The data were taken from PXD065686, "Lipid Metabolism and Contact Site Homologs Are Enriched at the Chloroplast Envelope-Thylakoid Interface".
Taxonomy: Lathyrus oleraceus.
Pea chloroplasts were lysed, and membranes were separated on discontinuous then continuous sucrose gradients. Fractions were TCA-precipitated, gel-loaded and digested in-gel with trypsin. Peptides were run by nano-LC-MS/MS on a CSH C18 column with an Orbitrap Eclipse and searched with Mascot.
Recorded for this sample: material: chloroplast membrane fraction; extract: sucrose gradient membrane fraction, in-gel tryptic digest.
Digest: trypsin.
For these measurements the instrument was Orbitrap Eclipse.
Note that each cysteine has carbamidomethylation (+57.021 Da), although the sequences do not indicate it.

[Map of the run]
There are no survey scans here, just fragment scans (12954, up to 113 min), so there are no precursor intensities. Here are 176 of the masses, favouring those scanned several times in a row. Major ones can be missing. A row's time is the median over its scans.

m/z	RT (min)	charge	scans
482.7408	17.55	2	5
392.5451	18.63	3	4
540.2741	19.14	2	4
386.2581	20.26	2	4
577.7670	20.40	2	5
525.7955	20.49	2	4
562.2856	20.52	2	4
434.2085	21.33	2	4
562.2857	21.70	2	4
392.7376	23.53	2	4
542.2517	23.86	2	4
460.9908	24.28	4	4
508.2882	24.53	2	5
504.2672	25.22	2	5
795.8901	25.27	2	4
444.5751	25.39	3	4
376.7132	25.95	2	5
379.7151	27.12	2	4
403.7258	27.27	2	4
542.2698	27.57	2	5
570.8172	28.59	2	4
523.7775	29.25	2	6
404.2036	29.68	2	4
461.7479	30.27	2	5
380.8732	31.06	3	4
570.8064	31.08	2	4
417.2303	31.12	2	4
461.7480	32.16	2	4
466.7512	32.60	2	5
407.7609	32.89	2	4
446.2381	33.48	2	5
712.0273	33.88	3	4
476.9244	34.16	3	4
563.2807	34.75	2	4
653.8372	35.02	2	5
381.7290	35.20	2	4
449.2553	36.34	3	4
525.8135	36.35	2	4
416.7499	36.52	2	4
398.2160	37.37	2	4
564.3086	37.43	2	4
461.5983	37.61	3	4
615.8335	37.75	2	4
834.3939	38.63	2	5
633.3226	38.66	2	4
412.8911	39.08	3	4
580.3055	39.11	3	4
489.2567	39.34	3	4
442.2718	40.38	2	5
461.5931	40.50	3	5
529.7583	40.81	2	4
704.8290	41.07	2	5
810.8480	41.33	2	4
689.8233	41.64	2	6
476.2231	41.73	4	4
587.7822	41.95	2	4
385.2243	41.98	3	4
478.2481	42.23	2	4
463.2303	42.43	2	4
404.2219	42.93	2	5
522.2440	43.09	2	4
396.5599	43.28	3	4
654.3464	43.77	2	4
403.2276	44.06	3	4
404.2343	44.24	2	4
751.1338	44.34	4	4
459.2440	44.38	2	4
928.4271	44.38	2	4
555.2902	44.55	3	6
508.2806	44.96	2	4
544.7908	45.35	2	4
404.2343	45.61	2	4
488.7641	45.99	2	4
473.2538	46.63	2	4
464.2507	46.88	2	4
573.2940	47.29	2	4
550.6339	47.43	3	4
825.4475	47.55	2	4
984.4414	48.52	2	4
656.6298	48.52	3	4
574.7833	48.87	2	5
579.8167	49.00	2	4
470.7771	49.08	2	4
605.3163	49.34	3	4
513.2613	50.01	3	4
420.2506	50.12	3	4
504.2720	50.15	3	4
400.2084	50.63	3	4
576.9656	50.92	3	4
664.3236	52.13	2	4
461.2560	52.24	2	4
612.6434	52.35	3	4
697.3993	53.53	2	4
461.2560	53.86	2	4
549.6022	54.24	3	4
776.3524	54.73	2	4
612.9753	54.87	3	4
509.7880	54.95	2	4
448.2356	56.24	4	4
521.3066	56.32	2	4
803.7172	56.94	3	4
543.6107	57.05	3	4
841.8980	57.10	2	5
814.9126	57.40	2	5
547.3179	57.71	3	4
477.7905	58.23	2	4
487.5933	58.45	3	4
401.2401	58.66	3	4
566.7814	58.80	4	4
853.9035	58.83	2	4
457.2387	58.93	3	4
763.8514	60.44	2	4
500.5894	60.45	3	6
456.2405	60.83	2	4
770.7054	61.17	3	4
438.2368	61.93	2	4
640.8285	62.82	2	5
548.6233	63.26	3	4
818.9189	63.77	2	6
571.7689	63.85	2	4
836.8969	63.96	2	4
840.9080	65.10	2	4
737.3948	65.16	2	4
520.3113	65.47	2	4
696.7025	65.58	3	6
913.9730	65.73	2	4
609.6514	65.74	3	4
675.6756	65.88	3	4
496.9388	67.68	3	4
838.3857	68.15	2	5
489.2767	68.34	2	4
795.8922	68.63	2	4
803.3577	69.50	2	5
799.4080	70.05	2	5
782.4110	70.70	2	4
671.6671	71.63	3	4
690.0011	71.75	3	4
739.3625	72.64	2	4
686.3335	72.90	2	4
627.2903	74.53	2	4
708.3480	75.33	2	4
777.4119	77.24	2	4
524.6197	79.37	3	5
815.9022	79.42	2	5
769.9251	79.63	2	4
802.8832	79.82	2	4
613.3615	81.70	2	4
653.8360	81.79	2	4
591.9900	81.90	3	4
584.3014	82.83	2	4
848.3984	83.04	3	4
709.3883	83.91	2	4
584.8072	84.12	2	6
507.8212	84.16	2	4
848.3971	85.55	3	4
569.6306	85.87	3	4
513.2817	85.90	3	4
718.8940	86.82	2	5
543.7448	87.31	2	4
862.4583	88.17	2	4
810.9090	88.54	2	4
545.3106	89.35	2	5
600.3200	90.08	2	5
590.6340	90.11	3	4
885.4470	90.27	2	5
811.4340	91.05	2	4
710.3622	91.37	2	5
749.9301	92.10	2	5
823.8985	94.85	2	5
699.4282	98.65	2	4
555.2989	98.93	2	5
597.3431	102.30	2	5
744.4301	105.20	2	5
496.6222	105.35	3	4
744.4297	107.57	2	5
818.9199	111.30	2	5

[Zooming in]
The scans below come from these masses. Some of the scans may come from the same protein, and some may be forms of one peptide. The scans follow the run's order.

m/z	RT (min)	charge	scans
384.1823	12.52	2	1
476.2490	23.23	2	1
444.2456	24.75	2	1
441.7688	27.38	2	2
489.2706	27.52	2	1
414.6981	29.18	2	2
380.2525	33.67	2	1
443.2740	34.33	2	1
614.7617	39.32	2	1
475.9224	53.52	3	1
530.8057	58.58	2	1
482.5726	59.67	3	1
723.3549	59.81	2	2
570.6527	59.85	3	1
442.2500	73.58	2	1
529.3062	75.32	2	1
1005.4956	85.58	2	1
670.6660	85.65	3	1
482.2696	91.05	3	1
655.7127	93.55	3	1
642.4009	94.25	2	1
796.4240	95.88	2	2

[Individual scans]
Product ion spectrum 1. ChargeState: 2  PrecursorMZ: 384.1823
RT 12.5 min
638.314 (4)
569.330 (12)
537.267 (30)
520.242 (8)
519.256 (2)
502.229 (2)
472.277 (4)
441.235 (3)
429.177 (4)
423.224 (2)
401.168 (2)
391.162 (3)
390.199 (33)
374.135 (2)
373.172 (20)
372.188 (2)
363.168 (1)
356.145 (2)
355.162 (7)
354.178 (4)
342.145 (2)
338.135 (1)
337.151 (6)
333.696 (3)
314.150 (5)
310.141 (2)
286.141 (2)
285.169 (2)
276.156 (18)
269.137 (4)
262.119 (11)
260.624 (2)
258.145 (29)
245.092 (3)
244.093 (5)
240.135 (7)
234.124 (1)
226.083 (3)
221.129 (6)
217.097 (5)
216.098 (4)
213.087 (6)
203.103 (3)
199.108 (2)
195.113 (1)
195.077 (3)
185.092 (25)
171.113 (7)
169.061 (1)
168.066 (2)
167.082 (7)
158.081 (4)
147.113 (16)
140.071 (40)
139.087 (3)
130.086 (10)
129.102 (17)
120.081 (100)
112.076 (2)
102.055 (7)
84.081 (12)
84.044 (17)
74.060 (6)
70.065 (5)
Sequence: unknown

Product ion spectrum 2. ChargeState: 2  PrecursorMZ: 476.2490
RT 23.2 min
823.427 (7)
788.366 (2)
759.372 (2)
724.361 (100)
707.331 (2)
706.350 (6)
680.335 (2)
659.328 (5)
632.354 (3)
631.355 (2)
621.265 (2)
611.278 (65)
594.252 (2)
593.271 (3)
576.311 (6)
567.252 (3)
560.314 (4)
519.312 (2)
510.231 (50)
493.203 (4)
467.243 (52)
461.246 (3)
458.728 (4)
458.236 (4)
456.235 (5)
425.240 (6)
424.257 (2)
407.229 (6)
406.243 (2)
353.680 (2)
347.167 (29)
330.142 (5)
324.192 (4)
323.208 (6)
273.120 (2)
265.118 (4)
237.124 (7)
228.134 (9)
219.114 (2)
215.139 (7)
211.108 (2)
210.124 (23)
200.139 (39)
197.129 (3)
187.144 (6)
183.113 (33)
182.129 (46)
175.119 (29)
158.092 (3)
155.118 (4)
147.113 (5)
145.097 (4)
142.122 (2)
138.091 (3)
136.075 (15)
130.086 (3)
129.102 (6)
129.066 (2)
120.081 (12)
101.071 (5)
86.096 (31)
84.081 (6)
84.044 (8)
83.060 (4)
Sequence: QVLTYGDR
Conf.: 0.99
Lower-ranked matches: nothing close
Source protein: Complex III subunit II (KIW84_070535, A0A9D4VI25)
Peaks accounted for: {"175.12": "y1", "347.17": "y3", "510.23": "y4", "611.28": "y5", "724.36": "y6", "823.43": "y7", "228.13": "b2", "158.09": "y1-NH3", "273.12": "y2-NH3", "330.14": "y3-NH3", "493.20": "y4-NH3", "593.27": "y5-H2O", "594.25": "y5-NH3", "706.35": "y6-H2O", "707.33": "y6-NH3", "353.68": "y6-H2O++", "210.12": "b2-H2O", "211.11": "b2-NH3", "323.21": "b3-H2O", "324.19": "b3-NH3", "424.26": "b4-H2O", "425.24": "b4-NH3", "759.37": "b7-H2O", "101.07": "a1", "200.14": "a2", "467.24": "p-H2O++", "187.14": "internal LT-CO", "197.13": "internal LT-H2O", "215.14": "internal LT", "237.12": "internal TY-CO", "265.12": "internal TY", "84.04": "Imm-Q-NH3", "86.10": "Imm-L/I", "136.08": "Imm-Y"}

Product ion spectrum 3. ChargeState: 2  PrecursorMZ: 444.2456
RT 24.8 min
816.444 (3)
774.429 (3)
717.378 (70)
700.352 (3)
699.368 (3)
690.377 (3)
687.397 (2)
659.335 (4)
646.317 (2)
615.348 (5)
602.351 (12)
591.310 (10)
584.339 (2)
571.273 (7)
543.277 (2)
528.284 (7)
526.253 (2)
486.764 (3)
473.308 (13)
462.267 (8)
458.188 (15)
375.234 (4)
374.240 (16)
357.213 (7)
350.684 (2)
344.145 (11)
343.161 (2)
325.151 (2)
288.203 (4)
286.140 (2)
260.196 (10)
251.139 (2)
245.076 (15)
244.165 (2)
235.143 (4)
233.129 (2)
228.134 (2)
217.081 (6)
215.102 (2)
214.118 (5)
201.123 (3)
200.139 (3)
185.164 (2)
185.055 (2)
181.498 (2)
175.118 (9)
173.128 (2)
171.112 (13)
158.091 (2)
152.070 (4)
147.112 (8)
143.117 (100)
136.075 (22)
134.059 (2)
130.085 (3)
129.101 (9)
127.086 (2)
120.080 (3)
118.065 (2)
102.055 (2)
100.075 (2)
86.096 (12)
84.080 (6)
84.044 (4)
Sequence: AVDEVNLK
Conf.: 0.99
Lower-ranked matches: nothing close
Source protein: Complex III subunit II (KIW84_070535, A0A9D4VI25)
Peaks accounted for: {"147.11": "y1", "260.20": "y2", "374.24": "y3", "473.31": "y4", "602.35": "y5", "717.38": "y6", "816.44": "y7", "171.11": "b2", "286.14": "b3", "129.10": "y1-H2O", "130.09": "y1-NH3", "357.21": "y3-NH3", "584.34": "y5-H2O", "699.37": "y6-H2O", "700.35": "y6-NH3", "143.12": "a2", "200.14": "internal NL-CO", "214.12": "internal VN", "215.10": "internal VD", "217.08": "internal DE-CO", "228.13": "internal NL", "245.08": "internal DE", "325.15": "internal EVN-H2O", "343.16": "internal EVN", "344.15": "internal VDE", "458.19": "internal DEVN", "84.04": "Imm-E-H2O", "84.08": "Imm-K-NH3", "86.10": "Imm-L/I", "102.06": "Imm-E"}

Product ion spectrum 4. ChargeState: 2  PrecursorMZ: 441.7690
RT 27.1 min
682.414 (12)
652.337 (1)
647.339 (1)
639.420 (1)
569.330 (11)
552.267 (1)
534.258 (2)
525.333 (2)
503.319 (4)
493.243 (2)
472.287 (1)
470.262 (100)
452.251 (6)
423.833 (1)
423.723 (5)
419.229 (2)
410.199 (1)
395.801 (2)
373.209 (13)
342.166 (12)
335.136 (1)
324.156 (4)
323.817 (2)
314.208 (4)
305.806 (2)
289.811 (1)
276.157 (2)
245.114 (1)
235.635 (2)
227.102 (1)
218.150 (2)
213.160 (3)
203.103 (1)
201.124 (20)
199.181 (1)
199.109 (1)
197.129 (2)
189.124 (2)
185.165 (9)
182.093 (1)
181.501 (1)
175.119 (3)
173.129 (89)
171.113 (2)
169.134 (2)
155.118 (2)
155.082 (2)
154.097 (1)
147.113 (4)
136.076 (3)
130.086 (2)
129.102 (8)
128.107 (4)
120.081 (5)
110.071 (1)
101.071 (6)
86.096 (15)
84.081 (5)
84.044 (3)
Sequence: TVIVPPEK
Conf.: 0.99
Lower-ranked matches: nothing close
Source protein: peptidylprolyl isomerase (KIW84_050279, A0A9D4WL78)
Peaks accounted for: {"147.11": "y1", "276.16": "y2", "373.21": "y3", "470.26": "y4", "235.64": "y4++", "569.33": "y5", "682.41": "y6", "201.12": "b2", "314.21": "b3", "129.10": "y1-H2O", "130.09": "y1-NH3", "452.25": "y4-H2O", "173.13": "a2", "169.13": "internal VP-CO", "185.17": "internal VI-CO", "197.13": "internal VP", "199.11": "internal PE-CO", "213.16": "internal VI", "227.10": "internal PE", "324.16": "internal PPE", "84.04": "Imm-E-H2O", "84.08": "Imm-K-NH3", "86.10": "Imm-L/I"}

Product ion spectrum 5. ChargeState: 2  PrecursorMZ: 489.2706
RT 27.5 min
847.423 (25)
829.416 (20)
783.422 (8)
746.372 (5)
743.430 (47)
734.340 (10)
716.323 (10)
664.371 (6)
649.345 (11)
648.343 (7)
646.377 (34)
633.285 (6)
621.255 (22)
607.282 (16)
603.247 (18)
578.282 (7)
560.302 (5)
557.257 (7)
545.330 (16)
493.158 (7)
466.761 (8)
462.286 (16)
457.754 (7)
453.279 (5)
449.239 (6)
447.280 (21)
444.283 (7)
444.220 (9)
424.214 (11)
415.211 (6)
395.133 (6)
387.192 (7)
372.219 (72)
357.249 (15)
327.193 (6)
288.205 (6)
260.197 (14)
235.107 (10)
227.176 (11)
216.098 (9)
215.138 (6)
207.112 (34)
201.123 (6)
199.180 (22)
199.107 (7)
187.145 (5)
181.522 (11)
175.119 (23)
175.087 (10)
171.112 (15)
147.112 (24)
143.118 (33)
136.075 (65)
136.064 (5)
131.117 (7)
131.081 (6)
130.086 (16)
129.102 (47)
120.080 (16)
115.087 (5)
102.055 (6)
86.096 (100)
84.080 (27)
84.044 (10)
Sequence: YAPTTSPLK
Conf.: 0.98
Lower-ranked matches: nothing close
Source protein: Glutathione peroxidase (KIW84_070258, A0A9D4ZU71)
Peaks accounted for: {"147.11": "y1", "260.20": "y2", "357.25": "y3", "444.28": "y4", "545.33": "y5", "646.38": "y6", "743.43": "y7", "372.22": "y7++", "235.11": "b2", "129.10": "y1-H2O", "130.09": "y1-NH3", "207.11": "a2", "171.11": "internal PT-CO", "199.11": "internal PT", "84.08": "Imm-K-NH3", "86.10": "Imm-L/I", "136.08": "Imm-Y"}

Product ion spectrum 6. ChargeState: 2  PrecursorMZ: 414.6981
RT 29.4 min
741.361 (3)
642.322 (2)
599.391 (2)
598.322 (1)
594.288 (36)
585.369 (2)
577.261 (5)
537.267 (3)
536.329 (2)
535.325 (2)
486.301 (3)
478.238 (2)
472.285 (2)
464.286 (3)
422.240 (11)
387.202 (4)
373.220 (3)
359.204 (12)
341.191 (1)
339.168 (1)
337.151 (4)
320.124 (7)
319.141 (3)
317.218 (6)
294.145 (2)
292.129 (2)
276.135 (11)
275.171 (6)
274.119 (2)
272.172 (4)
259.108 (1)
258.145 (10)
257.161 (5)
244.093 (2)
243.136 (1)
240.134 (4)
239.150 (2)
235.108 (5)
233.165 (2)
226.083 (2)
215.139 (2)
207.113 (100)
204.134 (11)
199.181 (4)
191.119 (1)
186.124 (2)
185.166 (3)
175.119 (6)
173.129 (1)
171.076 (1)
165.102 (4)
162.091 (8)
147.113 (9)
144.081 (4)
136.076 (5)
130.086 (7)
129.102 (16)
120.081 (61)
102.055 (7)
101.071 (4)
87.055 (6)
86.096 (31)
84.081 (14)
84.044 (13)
Sequence: SFGDFQK
Conf.: 0.99
Lower-ranked matches: nothing close
Source protein: transketolase (KIW84_066448, A0A9D4WI64)
Peaks accounted for: {"147.11": "y1", "275.17": "y2", "422.24": "y3", "537.27": "y4", "594.29": "y5", "741.36": "y6", "235.11": "b2", "292.13": "b3", "129.10": "y1-H2O", "130.09": "y1-NH3", "257.16": "y2-H2O", "258.15": "y2-NH3", "577.26": "y5-NH3", "274.12": "b3-H2O", "207.11": "a2", "276.14": "internal FQ", "320.12": "internal FGD", "84.04": "Imm-Q-NH3", "84.08": "Imm-K-NH3", "101.07": "Imm-Q", "120.08": "Imm-F"}

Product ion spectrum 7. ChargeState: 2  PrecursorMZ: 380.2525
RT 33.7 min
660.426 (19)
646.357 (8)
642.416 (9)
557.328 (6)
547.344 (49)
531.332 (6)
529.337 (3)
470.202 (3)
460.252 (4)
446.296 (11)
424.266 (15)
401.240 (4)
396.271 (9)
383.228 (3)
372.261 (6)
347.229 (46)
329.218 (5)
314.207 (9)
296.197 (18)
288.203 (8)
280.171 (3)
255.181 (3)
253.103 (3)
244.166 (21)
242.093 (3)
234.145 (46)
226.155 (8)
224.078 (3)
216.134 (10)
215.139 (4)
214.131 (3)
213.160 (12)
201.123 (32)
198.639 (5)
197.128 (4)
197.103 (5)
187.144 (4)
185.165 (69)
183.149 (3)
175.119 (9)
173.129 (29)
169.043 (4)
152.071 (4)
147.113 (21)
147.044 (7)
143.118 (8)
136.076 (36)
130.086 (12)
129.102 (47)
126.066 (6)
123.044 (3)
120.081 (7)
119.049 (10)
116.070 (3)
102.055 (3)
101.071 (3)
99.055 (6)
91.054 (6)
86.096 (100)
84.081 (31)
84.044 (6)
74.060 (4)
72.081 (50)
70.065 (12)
Sequence: VLTVLSK
Conf.: 0.50
Lower-ranked matches: VITVLSK (confidence 0.50)
Leucine and isoleucine cannot be told apart here.
Source protein: glucan endo-1,3-beta-D-glucosidase (KIW84_054386, A0A9D4WXH8)
Peaks accounted for, assuming the first: {"147.11": "y1", "234.15": "y2", "347.23": "y3", "446.30": "y4", "547.34": "y5", "660.43": "y6", "213.16": "b2", "314.21": "b3", "129.10": "y1-H2O", "130.09": "y1-NH3", "216.13": "y2-H2O", "329.22": "y3-H2O", "215.14": "y4-NH3++", "529.34": "y5-H2O", "642.42": "y6-H2O", "296.20": "b3-H2O", "185.17": "a2", "173.13": "internal TV-CO", "201.12": "internal TV", "401.24": "internal TVLS", "72.08": "Imm-V", "74.06": "Imm-T", "84.08": "Imm-K-NH3", "86.10": "Imm-L/I"}

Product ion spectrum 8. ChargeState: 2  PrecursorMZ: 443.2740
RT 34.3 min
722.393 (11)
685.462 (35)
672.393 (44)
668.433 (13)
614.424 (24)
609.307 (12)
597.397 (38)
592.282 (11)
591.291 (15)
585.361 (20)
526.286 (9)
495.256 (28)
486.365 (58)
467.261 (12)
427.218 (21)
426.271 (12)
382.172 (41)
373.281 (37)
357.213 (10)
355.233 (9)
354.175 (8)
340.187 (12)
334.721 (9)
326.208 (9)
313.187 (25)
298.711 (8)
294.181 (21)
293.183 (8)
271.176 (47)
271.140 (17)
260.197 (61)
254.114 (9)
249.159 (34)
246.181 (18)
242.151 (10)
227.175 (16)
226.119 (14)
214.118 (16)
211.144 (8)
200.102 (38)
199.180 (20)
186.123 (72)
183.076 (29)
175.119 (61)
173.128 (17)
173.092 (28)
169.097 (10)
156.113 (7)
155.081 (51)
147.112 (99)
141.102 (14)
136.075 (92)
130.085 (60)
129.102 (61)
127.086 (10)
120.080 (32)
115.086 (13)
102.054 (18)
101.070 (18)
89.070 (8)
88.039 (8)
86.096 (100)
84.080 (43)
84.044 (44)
Sequence: EAAQIIIK
Conf.: 0.99
Lower-ranked matches: nothing close
Source protein: Phosphoglucomutase, chloroplastic (PGMP, Q9SM59)
Peaks accounted for: {"147.11": "y1", "260.20": "y2", "373.28": "y3", "486.37": "y4", "614.42": "y5", "685.46": "y6", "129.10": "y1-H2O", "130.09": "y1-NH3", "597.40": "y5-NH3", "668.43": "y6-NH3", "334.72": "y6-NH3++", "183.08": "b2-H2O", "254.11": "b3-H2O", "382.17": "b4-H2O", "495.26": "b5-H2O", "102.05": "a1", "173.09": "a2", "271.14": "internal AAQ", "313.19": "internal AQI", "355.23": "internal QII", "426.27": "internal AQII", "84.04": "Imm-E-H2O", "84.08": "Imm-K-NH3", "86.10": "Imm-L/I", "101.07": "Imm-Q"}

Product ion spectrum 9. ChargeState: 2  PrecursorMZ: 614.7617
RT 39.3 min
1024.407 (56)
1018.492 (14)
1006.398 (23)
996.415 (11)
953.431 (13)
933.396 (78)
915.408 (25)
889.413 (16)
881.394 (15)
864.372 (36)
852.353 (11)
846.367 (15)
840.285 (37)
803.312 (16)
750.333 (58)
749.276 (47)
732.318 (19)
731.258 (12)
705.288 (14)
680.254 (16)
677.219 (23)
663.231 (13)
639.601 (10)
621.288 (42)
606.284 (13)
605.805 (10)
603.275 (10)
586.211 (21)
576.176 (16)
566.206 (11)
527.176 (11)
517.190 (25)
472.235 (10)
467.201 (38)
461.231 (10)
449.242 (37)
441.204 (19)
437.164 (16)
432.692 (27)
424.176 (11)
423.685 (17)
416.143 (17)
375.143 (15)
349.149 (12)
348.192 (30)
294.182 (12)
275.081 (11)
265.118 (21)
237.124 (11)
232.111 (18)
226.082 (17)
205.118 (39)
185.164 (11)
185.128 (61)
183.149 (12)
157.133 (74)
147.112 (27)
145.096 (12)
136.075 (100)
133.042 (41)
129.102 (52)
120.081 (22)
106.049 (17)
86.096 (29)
Sequence: LAYTGDENCVS
Conf.: 0.99
Lower-ranked matches: nothing close
Source protein: mTERF protein (KIW84_030751, A0A9D4XPB4)
Peaks accounted for: {"106.05": "y1", "205.12": "y2", "185.13": "b2", "348.19": "b3", "449.24": "b4", "621.29": "b6", "750.33": "b7", "864.37": "b8", "1024.41": "b9", "603.28": "b6-H2O", "732.32": "b7-H2O", "846.37": "b8-H2O", "1006.40": "b9-H2O", "157.13": "a2", "996.42": "a9", "237.12": "internal YT-CO", "265.12": "internal YT", "275.08": "internal NC", "416.14": "internal GDEN", "437.16": "internal YTGD", "86.10": "Imm-L/I", "133.04": "Imm-C(cam)", "136.08": "Imm-Y"}

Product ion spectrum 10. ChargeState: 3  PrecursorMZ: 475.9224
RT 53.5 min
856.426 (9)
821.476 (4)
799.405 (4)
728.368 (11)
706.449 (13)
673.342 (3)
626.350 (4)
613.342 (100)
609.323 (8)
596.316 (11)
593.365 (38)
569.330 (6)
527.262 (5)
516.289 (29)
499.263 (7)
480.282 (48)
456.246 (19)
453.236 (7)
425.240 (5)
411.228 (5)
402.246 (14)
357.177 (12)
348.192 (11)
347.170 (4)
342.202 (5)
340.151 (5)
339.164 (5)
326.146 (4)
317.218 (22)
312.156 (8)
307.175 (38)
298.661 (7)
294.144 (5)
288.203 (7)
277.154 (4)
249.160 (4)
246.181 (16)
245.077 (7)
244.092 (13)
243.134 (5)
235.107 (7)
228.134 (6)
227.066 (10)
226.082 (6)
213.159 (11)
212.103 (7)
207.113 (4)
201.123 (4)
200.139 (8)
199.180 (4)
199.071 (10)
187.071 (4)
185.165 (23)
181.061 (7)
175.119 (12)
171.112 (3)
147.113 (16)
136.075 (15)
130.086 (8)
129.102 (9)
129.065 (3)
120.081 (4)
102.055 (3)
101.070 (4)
Sequence: no confident match
Some peaks fit a peptide that may have been co-isolated: VLENLGADPNNIR/3 at m/z 475.59, with y1 175.12, b2 213.16, y2 288.20, b3 342.20, y3 402.25, b4 456.25, y4 516.29, b5 569.33, y5 613.34, b6 626.35, y6 728.37, y7 799.41, y8 856.43

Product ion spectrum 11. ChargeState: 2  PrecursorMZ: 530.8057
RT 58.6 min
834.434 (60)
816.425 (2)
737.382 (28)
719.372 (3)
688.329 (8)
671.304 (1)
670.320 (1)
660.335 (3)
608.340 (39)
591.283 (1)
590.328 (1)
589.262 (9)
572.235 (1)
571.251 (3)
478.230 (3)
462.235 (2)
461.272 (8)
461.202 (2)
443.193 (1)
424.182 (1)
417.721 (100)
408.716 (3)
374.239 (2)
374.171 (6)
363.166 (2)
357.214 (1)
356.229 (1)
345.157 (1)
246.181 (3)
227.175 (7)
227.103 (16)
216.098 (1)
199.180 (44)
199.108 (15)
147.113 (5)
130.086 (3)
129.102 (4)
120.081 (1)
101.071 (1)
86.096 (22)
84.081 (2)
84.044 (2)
Sequence: LIPEFSQVK
Conf.: 0.99
Lower-ranked matches: nothing close
Source protein: Protein TIC 22-like, chloroplastic (KIW84_071927, A0A9D4VM10)
Peaks accounted for: {"147.11": "y1", "246.18": "y2", "374.24": "y3", "461.27": "y4", "608.34": "y5", "737.38": "y6", "834.43": "y7", "417.72": "y7++", "227.18": "b2", "129.10": "y1-H2O", "130.09": "y1-NH3", "356.23": "y3-H2O", "357.21": "y3-NH3", "590.33": "y5-H2O", "719.37": "y6-H2O", "816.43": "y7-H2O", "408.72": "y7-H2O++", "199.18": "a2", "199.11": "internal PE-CO", "216.10": "internal SQ", "227.10": "internal PE", "345.16": "internal FSQ-H2O", "363.17": "internal FSQ", "374.17": "internal PEF", "461.20": "internal PEFS", "462.24": "internal FSQV", "589.26": "internal PEFSQ", "688.33": "internal PEFSQV", "84.04": "Imm-E-H2O", "84.08": "Imm-K-NH3", "86.10": "Imm-L/I", "101.07": "Imm-Q", "120.08": "Imm-F"}

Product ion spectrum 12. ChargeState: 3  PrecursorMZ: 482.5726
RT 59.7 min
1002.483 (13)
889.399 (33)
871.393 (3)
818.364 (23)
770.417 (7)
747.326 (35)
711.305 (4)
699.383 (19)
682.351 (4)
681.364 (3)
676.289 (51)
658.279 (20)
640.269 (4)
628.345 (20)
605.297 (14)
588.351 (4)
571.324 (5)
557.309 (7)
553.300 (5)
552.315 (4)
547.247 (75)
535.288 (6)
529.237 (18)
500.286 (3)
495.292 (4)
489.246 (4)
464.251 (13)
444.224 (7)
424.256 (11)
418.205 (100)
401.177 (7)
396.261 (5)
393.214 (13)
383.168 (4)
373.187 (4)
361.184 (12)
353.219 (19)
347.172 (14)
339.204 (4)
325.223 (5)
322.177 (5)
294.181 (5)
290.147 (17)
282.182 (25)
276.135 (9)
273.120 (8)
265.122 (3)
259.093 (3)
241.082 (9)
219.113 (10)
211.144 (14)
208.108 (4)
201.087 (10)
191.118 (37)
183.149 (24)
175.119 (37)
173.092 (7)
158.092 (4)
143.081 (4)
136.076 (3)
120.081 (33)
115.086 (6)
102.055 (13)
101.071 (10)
Sequence: AFQPLAAAEEGADR
Conf.: 0.99
Lower-ranked matches: nothing close
Source protein: ATP-dependent Clp protease proteolytic subunit (KIW84_064407, A0A9D5AB12)
Peaks accounted for: {"175.12": "y1", "290.15": "y2", "361.18": "y3", "418.21": "y4", "547.25": "y5", "676.29": "y6", "747.33": "y7", "818.36": "y8", "889.40": "y9", "1002.48": "y10", "219.11": "b2", "347.17": "b3", "444.22": "b4", "557.31": "b5", "628.35": "b6", "699.38": "b7", "770.42": "b8", "158.09": "y1-NH3", "273.12": "y2-NH3", "401.18": "y4-NH3", "529.24": "y5-H2O", "265.12": "y5-H2O++", "658.28": "y6-H2O", "871.39": "y9-H2O", "605.30": "y12-H2O++", "682.35": "b7-NH3", "191.12": "a2", "115.09": "internal AA-CO", "143.08": "internal AA", "173.09": "internal AE-CO", "183.15": "internal PL-CO", "201.09": "internal AE", "211.14": "internal PL", "241.08": "internal EE-H2O", "259.09": "internal EE", "276.14": "internal FQ", "282.18": "internal PLA", "339.20": "internal QPL", "353.22": "internal PLAA", "373.19": "internal FQP", "424.26": "internal PLAAA", "553.30": "internal PLAAAE", "101.07": "Imm-Q", "102.06": "Imm-E", "120.08": "Imm-F"}

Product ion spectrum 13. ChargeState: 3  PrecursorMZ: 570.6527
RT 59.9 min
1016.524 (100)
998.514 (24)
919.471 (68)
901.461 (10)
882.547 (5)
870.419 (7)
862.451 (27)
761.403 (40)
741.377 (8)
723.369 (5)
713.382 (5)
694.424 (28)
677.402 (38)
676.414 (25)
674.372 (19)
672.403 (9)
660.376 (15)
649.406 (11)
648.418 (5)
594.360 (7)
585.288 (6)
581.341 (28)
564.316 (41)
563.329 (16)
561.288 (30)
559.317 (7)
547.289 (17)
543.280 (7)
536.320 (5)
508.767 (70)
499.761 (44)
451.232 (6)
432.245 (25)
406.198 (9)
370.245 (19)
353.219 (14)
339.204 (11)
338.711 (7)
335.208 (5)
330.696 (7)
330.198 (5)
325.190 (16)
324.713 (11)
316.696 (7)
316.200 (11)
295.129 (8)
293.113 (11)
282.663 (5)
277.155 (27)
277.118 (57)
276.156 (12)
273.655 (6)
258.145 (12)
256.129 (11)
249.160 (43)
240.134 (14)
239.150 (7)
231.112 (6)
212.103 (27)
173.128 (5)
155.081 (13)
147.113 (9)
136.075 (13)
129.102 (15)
Sequence: QKLPNLPGTSIEGVEK
Conf.: 0.99
Lower-ranked matches: nothing close
Source protein: transketolase (KIW84_066448, A0A9D4WI64)
Peaks accounted for: {"147.11": "y1", "276.16": "y2", "432.25": "y4", "561.29": "y5", "674.37": "y6", "761.40": "y7", "862.45": "y8", "919.47": "y9", "1016.52": "y10", "508.77": "y10++", "370.25": "b3", "581.34": "b5", "694.42": "b6", "129.10": "y1-H2O", "258.15": "y2-H2O", "543.28": "y5-H2O", "901.46": "y9-H2O", "451.23": "y9-H2O++", "998.51": "y10-H2O", "499.76": "y10-H2O++", "239.15": "b2-H2O", "240.13": "b2-NH3", "353.22": "b3-NH3", "563.33": "b5-H2O", "564.32": "b5-NH3", "282.66": "b5-NH3++", "676.41": "b6-H2O", "677.40": "b6-NH3", "338.71": "b6-H2O++", "339.20": "b6-NH3++", "155.08": "internal PG", "212.10": "internal PN", "256.13": "internal PGT", "325.19": "internal LPN", "585.29": "internal PGTSIE"}

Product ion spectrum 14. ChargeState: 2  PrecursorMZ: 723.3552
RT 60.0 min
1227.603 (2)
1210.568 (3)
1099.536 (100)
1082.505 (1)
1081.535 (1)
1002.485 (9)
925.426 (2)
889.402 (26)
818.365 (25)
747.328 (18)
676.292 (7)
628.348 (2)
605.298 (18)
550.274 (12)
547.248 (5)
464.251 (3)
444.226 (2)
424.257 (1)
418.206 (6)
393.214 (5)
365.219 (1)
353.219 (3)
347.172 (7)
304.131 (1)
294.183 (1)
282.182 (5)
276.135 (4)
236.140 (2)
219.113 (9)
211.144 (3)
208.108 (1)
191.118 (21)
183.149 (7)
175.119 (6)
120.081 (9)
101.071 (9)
Same neutral mass as scan 12, at another charge and at about the same time. Recurring here: that scan's y1, y4, y5, y6, y7, y8, y9 and y10.
Sequence: AFQPLAAAEEGADR
Conf.: 0.99
Lower-ranked matches: nothing close
Source protein: ATP-dependent Clp protease proteolytic subunit (KIW84_064407, A0A9D5AB12)
Peaks accounted for: {"175.12": "y1", "418.21": "y4", "547.25": "y5", "676.29": "y6", "747.33": "y7", "818.37": "y8", "889.40": "y9", "1002.49": "y10", "1099.54": "y11", "550.27": "y11++", "1227.60": "y12", "219.11": "b2", "347.17": "b3", "444.23": "b4", "628.35": "b6", "1081.54": "y11-H2O", "1082.51": "y11-NH3", "1210.57": "y12-NH3", "605.30": "y12-H2O++", "191.12": "a2", "183.15": "internal PL-CO", "211.14": "internal PL", "276.14": "internal FQ", "282.18": "internal PLA", "353.22": "internal PLAA", "424.26": "internal PLAAA", "101.07": "Imm-Q", "120.08": "Imm-F"}

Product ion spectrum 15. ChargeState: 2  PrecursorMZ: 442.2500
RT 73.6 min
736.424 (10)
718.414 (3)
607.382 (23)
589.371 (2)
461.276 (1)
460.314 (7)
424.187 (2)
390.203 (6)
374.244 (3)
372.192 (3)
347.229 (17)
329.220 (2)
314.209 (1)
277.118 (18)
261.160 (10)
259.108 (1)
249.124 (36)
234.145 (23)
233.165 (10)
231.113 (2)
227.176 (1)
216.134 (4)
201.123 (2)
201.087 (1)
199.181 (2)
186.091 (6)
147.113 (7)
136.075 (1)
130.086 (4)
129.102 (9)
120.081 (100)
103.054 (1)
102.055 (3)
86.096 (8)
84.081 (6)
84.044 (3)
Sequence: FEFLLSK
Conf.: 0.99
Lower-ranked matches: nothing close
Source protein: mTERF protein (KIW84_030751, A0A9D4XPB4)
Peaks accounted for: {"147.11": "y1", "234.15": "y2", "347.23": "y3", "460.31": "y4", "607.38": "y5", "736.42": "y6", "277.12": "b2", "424.19": "b3", "129.10": "y1-H2O", "130.09": "y1-NH3", "216.13": "y2-H2O", "329.22": "y3-H2O", "589.37": "y5-H2O", "718.41": "y6-H2O", "259.11": "b2-H2O", "249.12": "a2", "199.18": "internal LL-CO", "201.12": "internal LS", "227.18": "internal LL", "233.17": "internal FL-CO", "261.16": "internal FL", "314.21": "internal LLS", "372.19": "internal EFL-H2O", "374.24": "internal FLL", "390.20": "internal EFL", "461.28": "internal FLLS", "84.04": "Imm-E-H2O", "84.08": "Imm-K-NH3", "86.10": "Imm-L/I", "102.06": "Imm-E", "120.08": "Imm-F"}

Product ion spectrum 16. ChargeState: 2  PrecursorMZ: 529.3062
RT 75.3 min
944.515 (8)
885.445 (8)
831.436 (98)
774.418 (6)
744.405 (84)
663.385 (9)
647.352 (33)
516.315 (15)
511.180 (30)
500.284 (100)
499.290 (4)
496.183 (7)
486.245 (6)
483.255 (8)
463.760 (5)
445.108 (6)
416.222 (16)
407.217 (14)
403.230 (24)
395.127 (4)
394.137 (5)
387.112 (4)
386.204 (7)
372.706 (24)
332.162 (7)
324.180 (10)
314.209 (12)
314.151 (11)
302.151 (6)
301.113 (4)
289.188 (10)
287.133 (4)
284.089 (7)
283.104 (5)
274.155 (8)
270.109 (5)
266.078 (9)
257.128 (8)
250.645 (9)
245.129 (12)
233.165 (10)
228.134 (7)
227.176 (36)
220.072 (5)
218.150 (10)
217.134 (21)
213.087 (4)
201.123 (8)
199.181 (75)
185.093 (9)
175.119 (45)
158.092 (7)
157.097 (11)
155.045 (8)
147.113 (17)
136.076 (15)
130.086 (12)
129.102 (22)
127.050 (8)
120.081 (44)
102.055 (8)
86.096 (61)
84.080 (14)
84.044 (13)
Sequence: LLSPFPIDR
Conf.: 0.99
Lower-ranked matches: nothing close
Source protein: Uncharacterized protein (KIW84_010008, A0A9D4YK10)
Peaks accounted for: {"175.12": "y1", "403.23": "y3", "500.28": "y4", "250.65": "y4++", "647.35": "y5", "324.18": "y5++", "744.41": "y6", "372.71": "y6++", "831.44": "y7", "416.22": "y7++", "944.52": "y8", "227.18": "b2", "314.21": "b3", "158.09": "y1-NH3", "386.20": "y3-NH3", "483.26": "y4-NH3", "407.22": "y7-H2O++", "463.76": "y8-H2O++", "199.18": "a2", "157.10": "internal SP-CO", "185.09": "internal SP", "201.12": "internal LS", "217.13": "internal PF-CO", "245.13": "internal PF", "314.15": "internal SPF-H2O", "332.16": "internal SPF", "86.10": "Imm-L/I", "120.08": "Imm-F"}

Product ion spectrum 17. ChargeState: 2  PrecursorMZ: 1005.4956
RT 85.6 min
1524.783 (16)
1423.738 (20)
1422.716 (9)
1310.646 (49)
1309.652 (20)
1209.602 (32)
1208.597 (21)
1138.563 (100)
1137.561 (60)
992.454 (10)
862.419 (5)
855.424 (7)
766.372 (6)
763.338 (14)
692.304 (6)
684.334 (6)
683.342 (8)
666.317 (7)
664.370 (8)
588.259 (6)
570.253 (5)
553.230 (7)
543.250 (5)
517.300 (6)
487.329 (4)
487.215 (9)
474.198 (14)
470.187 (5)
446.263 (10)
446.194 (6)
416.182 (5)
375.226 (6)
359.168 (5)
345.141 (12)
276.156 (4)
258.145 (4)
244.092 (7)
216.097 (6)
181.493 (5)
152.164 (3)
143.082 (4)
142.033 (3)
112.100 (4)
Sequence: AATNETLTAPFNDFAAVEK
Conf.: 0.99
Lower-ranked matches: nothing close
Source protein: glutamate-1-semialdehyde 2,1-aminomutase (KIW84_050033, A0A9D4WIQ7)
Peaks accounted for: {"276.16": "y2", "375.23": "y3", "446.26": "y4", "517.30": "y5", "664.37": "y6", "1137.56": "y10", "1208.60": "y11", "1309.65": "y12", "1422.72": "y13", "143.08": "b2", "487.22": "b5", "588.26": "b6", "258.15": "y2-H2O", "470.19": "b5-NH3", "570.25": "b6-H2O", "683.34": "b7-H2O", "855.42": "b9-H2O", "345.14": "internal TNE", "416.18": "internal ATNE", "474.20": "internal PFND", "692.30": "internal PFNDFA"}

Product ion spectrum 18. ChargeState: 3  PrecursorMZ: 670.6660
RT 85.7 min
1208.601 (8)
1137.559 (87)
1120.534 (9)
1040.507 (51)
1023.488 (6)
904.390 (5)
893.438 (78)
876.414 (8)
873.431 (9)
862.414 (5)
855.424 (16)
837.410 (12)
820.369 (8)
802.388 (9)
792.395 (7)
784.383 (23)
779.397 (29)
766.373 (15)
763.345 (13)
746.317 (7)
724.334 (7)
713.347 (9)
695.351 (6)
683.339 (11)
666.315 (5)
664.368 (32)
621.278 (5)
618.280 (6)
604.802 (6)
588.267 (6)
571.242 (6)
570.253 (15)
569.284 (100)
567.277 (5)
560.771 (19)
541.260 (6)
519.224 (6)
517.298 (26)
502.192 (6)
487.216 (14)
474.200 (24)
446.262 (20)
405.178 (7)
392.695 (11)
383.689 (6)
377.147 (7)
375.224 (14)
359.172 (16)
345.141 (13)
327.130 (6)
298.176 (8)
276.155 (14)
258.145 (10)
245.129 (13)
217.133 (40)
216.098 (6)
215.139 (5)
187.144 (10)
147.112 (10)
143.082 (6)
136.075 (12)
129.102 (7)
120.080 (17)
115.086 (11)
Same neutral mass as scan 17, in a different charge state and at about the same time. Shared peaks include that scan's b6, y2, y3, y4, y5, y6, y10 and y11.
Sequence: AATNETLTAPFNDFAAVEK
Conf.: 0.99
Lower-ranked matches: nothing close
Source protein: glutamate-1-semialdehyde 2,1-aminomutase (KIW84_050033, A0A9D4WIQ7)
Peaks accounted for: {"147.11": "y1", "276.16": "y2", "375.22": "y3", "446.26": "y4", "517.30": "y5", "664.37": "y6", "779.40": "y7", "893.44": "y8", "1040.51": "y9", "1137.56": "y10", "569.28": "y10++", "1208.60": "y11", "604.80": "y11++", "143.08": "b2", "487.22": "b5", "588.27": "b6", "802.39": "b8", "873.43": "b9", "129.10": "y1-H2O", "258.15": "y2-H2O", "876.41": "y8-NH3", "1023.49": "y9-NH3", "1120.53": "y10-NH3", "560.77": "y10-NH3++", "570.25": "b6-H2O", "571.24": "b6-NH3", "683.34": "b7-H2O", "784.38": "b8-H2O", "855.42": "b9-H2O", "115.09": "a2", "187.14": "internal TL-CO", "215.14": "internal TL", "216.10": "internal TN", "217.13": "internal PF-CO", "245.13": "internal PF", "327.13": "internal TNE-H2O", "345.14": "internal TNE", "359.17": "internal PFN", "377.15": "internal FND", "405.18": "internal DFAA", "474.20": "internal PFND", "120.08": "Imm-F"}

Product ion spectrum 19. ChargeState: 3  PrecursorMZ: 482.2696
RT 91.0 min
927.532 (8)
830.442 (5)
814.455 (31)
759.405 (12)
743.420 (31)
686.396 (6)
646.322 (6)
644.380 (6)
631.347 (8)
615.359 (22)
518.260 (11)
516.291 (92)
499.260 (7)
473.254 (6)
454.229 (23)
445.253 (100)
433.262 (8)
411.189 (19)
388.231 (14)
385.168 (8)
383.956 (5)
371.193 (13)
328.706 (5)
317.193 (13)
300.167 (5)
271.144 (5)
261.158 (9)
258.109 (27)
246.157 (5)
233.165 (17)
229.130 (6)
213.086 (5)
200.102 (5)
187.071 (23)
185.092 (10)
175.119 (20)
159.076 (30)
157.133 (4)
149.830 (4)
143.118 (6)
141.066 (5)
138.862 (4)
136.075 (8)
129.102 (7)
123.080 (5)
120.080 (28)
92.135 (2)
Sequence: DAALFLAGAVAGAAAR
Conf.: 0.99
Lower-ranked matches: nothing close
Source protein: Uncharacterized protein (KIW84_076701, A0A9D4W0K0)
Peaks accounted for: {"175.12": "y1", "246.16": "y2", "317.19": "y3", "388.23": "y4", "445.25": "y5", "516.29": "y6", "615.36": "y7", "686.40": "y8", "743.42": "y9", "814.46": "y10", "927.53": "y11", "187.07": "b2", "258.11": "b3", "371.19": "b4", "518.26": "b5", "631.35": "b6", "759.41": "b8", "830.44": "b9", "229.13": "y2-NH3", "300.17": "y3-NH3", "499.26": "y6-NH3", "159.08": "a2", "200.10": "internal AGA", "120.08": "Imm-F"}

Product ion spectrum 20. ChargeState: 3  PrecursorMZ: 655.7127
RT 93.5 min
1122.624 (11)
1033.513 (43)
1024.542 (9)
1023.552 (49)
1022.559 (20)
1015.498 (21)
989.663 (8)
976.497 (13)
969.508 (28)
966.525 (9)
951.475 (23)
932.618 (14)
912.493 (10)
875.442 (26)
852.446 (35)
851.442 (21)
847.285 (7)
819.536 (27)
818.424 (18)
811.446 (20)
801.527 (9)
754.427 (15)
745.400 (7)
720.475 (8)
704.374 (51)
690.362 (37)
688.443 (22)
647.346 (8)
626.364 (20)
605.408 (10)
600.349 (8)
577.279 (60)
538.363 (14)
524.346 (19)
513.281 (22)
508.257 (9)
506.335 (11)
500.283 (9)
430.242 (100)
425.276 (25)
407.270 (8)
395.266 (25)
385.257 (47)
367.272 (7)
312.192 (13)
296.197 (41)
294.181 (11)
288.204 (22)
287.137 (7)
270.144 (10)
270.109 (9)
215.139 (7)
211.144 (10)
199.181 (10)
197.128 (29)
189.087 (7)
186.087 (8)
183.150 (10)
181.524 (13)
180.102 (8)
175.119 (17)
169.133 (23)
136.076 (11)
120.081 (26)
Sequence: VPVVPITLIGTGQIM[Oxidation]PTGR
Conf.: 0.99
Lower-ranked matches: nothing close
Source protein: 1-acyl-sn-glycerol-3-phosphate acyltransferase (KIW84_010589, A0A9D4YMI0)
Peaks accounted for: {"175.12": "y1", "430.24": "y4", "577.28": "y5", "690.36": "y6", "818.42": "y7", "875.44": "y8", "976.50": "y9", "1033.51": "y10", "197.13": "b2", "296.20": "b3", "395.27": "b4", "605.41": "b6", "819.54": "b8", "932.62": "b9", "513.28": "y5-CH4SO", "626.36": "y6-CH4SO", "754.43": "y7-CH4SO", "811.45": "y8-CH4SO", "912.49": "y9-CH4SO", "969.51": "y10-CH4SO", "1015.50": "y10-H2O", "508.26": "y10-H2O++", "688.44": "b7-H2O", "801.53": "b8-H2O", "169.13": "a2", "367.27": "a4", "183.15": "internal PI-CO", "186.09": "internal GQ", "211.14": "internal PI", "215.14": "internal IT", "287.14": "internal TGQ", "294.18": "internal PIT-H2O", "312.19": "internal PIT", "425.28": "internal PITL", "506.34": "internal PVVPI", "538.36": "internal PITLI"}

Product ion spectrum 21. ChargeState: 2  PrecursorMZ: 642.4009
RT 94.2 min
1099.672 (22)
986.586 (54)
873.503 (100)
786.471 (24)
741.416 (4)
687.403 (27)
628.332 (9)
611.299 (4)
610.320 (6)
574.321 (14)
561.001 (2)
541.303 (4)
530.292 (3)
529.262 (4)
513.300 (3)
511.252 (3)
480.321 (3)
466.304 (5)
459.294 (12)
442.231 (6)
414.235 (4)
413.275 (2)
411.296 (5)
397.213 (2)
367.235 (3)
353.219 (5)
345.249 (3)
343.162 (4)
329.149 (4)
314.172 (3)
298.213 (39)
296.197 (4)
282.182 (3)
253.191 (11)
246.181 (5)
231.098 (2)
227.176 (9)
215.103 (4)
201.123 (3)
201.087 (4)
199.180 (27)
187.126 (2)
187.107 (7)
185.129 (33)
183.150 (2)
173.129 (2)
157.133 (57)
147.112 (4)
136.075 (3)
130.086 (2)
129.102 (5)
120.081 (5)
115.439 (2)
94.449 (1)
Sequence: AIIISVIDNVVK
Conf.: 0.99
Lower-ranked matches: nothing close
Source protein: Probable N-acetyl-gamma-glutamyl-phosphate reductase, chloroplastic (KIW84_063014, A0A9D5A921)
Peaks accounted for: {"147.11": "y1", "246.18": "y2", "345.25": "y3", "459.29": "y4", "574.32": "y5", "687.40": "y6", "786.47": "y7", "873.50": "y8", "986.59": "y9", "1099.67": "y10", "185.13": "b2", "298.21": "b3", "411.30": "b4", "129.10": "y1-H2O", "130.09": "y1-NH3", "480.32": "b5-H2O", "157.13": "a2", "173.13": "internal IS-CO", "187.11": "internal SV", "199.18": "internal II-CO", "201.12": "internal IS", "227.18": "internal II", "343.16": "internal IDN", "413.28": "internal IISV", "442.23": "internal VIDN"}

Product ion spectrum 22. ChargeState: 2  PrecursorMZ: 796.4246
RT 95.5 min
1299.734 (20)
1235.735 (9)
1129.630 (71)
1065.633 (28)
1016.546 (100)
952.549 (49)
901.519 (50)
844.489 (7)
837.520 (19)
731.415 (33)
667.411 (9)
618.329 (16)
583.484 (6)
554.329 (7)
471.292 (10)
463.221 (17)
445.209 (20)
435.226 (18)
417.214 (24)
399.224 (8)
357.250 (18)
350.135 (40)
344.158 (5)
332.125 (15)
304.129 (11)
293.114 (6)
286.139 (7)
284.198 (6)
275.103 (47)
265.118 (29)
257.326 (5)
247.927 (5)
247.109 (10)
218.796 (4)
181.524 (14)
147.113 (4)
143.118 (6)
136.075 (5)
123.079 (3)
Sequence: EYGLIDGIIM[Oxidation]NPLK
Conf.: 0.99
Lower-ranked matches: nothing close
Source protein: ATP-dependent Clp protease proteolytic subunit (KIW84_064407, A0A9D5AB12)
Peaks accounted for: {"147.11": "y1", "357.25": "y3", "471.29": "y4", "618.33": "y5", "731.42": "y6", "901.52": "y8", "1016.55": "y9", "1129.63": "y10", "1299.73": "y12", "293.11": "b2", "350.14": "b3", "463.22": "b4", "554.33": "y5-CH4SO", "667.41": "y6-CH4SO", "837.52": "y8-CH4SO", "952.55": "y9-CH4SO", "1065.63": "y10-CH4SO", "1235.74": "y12-CH4SO", "275.10": "b2-H2O", "332.13": "b3-H2O", "445.21": "b4-H2O", "265.12": "a2", "435.23": "a4", "284.20": "internal GLI", "286.14": "internal IDG", "399.22": "internal GLID", "136.08": "Imm-Y"}

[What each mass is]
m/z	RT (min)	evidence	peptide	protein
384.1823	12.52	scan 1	no label	-
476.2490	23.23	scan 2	QVLTYGDR	Complex III subunit II (A0A9D4VI25)
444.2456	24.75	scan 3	AVDEVNLK	Complex III subunit II (A0A9D4VI25)
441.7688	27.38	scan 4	TVIVPPEK	peptidylprolyl isomerase (A0A9D4WL78)
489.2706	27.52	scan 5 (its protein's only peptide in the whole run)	YAPTTSPLK	Glutathione peroxidase (A0A9D4ZU71) (rests on one peptide)
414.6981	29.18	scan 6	SFGDFQK	transketolase (A0A9D4WI64)
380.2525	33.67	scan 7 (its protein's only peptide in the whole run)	VLTVLSK (I or L uncertain)	glucan endo-1,3-beta-D-glucosidase (A0A9D4WXH8) (rests on one peptide)
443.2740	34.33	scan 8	EAAQIIIK	PGMP
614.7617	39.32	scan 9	LAYTGDENCVS	mTERF protein (A0A9D4XPB4)
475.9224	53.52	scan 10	no label	-
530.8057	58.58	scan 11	LIPEFSQVK	Protein TIC 22-like, chloroplastic (A0A9D4VM10)
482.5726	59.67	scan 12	AFQPLAAAEEGADR	ATP-dependent Clp protease proteolytic subunit (A0A9D5AB12)
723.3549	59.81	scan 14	AFQPLAAAEEGADR	ATP-dependent Clp protease proteolytic subunit (A0A9D5AB12)
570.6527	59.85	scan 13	QKLPNLPGTSIEGVEK	transketolase (A0A9D4WI64)
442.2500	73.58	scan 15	FEFLLSK	mTERF protein (A0A9D4XPB4)
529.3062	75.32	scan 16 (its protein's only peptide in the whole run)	LLSPFPIDR	Uncharacterized protein (A0A9D4YK10) (rests on one peptide)
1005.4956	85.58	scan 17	AATNETLTAPFNDFAAVEK	glutamate-1-semialdehyde 2,1-aminomutase (A0A9D4WIQ7)
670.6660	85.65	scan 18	AATNETLTAPFNDFAAVEK	glutamate-1-semialdehyde 2,1-aminomutase (A0A9D4WIQ7)
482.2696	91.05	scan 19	DAALFLAGAVAGAAAR	Uncharacterized protein (A0A9D4W0K0)
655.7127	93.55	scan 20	VPVVPITLIGTGQIM[Oxidation]PTGR	1-acyl-sn-glycerol-3-phosphate acyltransferase (A0A9D4YMI0)
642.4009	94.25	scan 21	AIIISVIDNVVK	Probable N-acetyl-gamma-glutamyl-phosphate reductase, chloroplastic (A0A9D5A921)
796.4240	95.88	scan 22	EYGLIDGIIM[Oxidation]NPLK	ATP-dependent Clp protease proteolytic subunit (A0A9D5AB12)

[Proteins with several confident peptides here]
- Scans 2 and 3: 2 peptides of Complex III subunit II (KIW84_070535, A0A9D4VI25). These scans cover residues 447-454 and 463-470 of its 508 residues.
- Scans 6 and 13: 2 peptides of transketolase (KIW84_066448, A0A9D4WI64). These scans cover residues 463-469 and 594-609 of its 739 residues.
- Scans 9 and 15: 2 peptides of mTERF protein (KIW84_030751, A0A9D4XPB4). These scans cover residues 145-151 and 403-413 of its 413 residues.
- Scans 12, 14 and 22: 2 peptides of ATP-dependent Clp protease proteolytic subunit (KIW84_064407, A0A9D5AB12). These scans cover residues 295-322 of its 325 residues.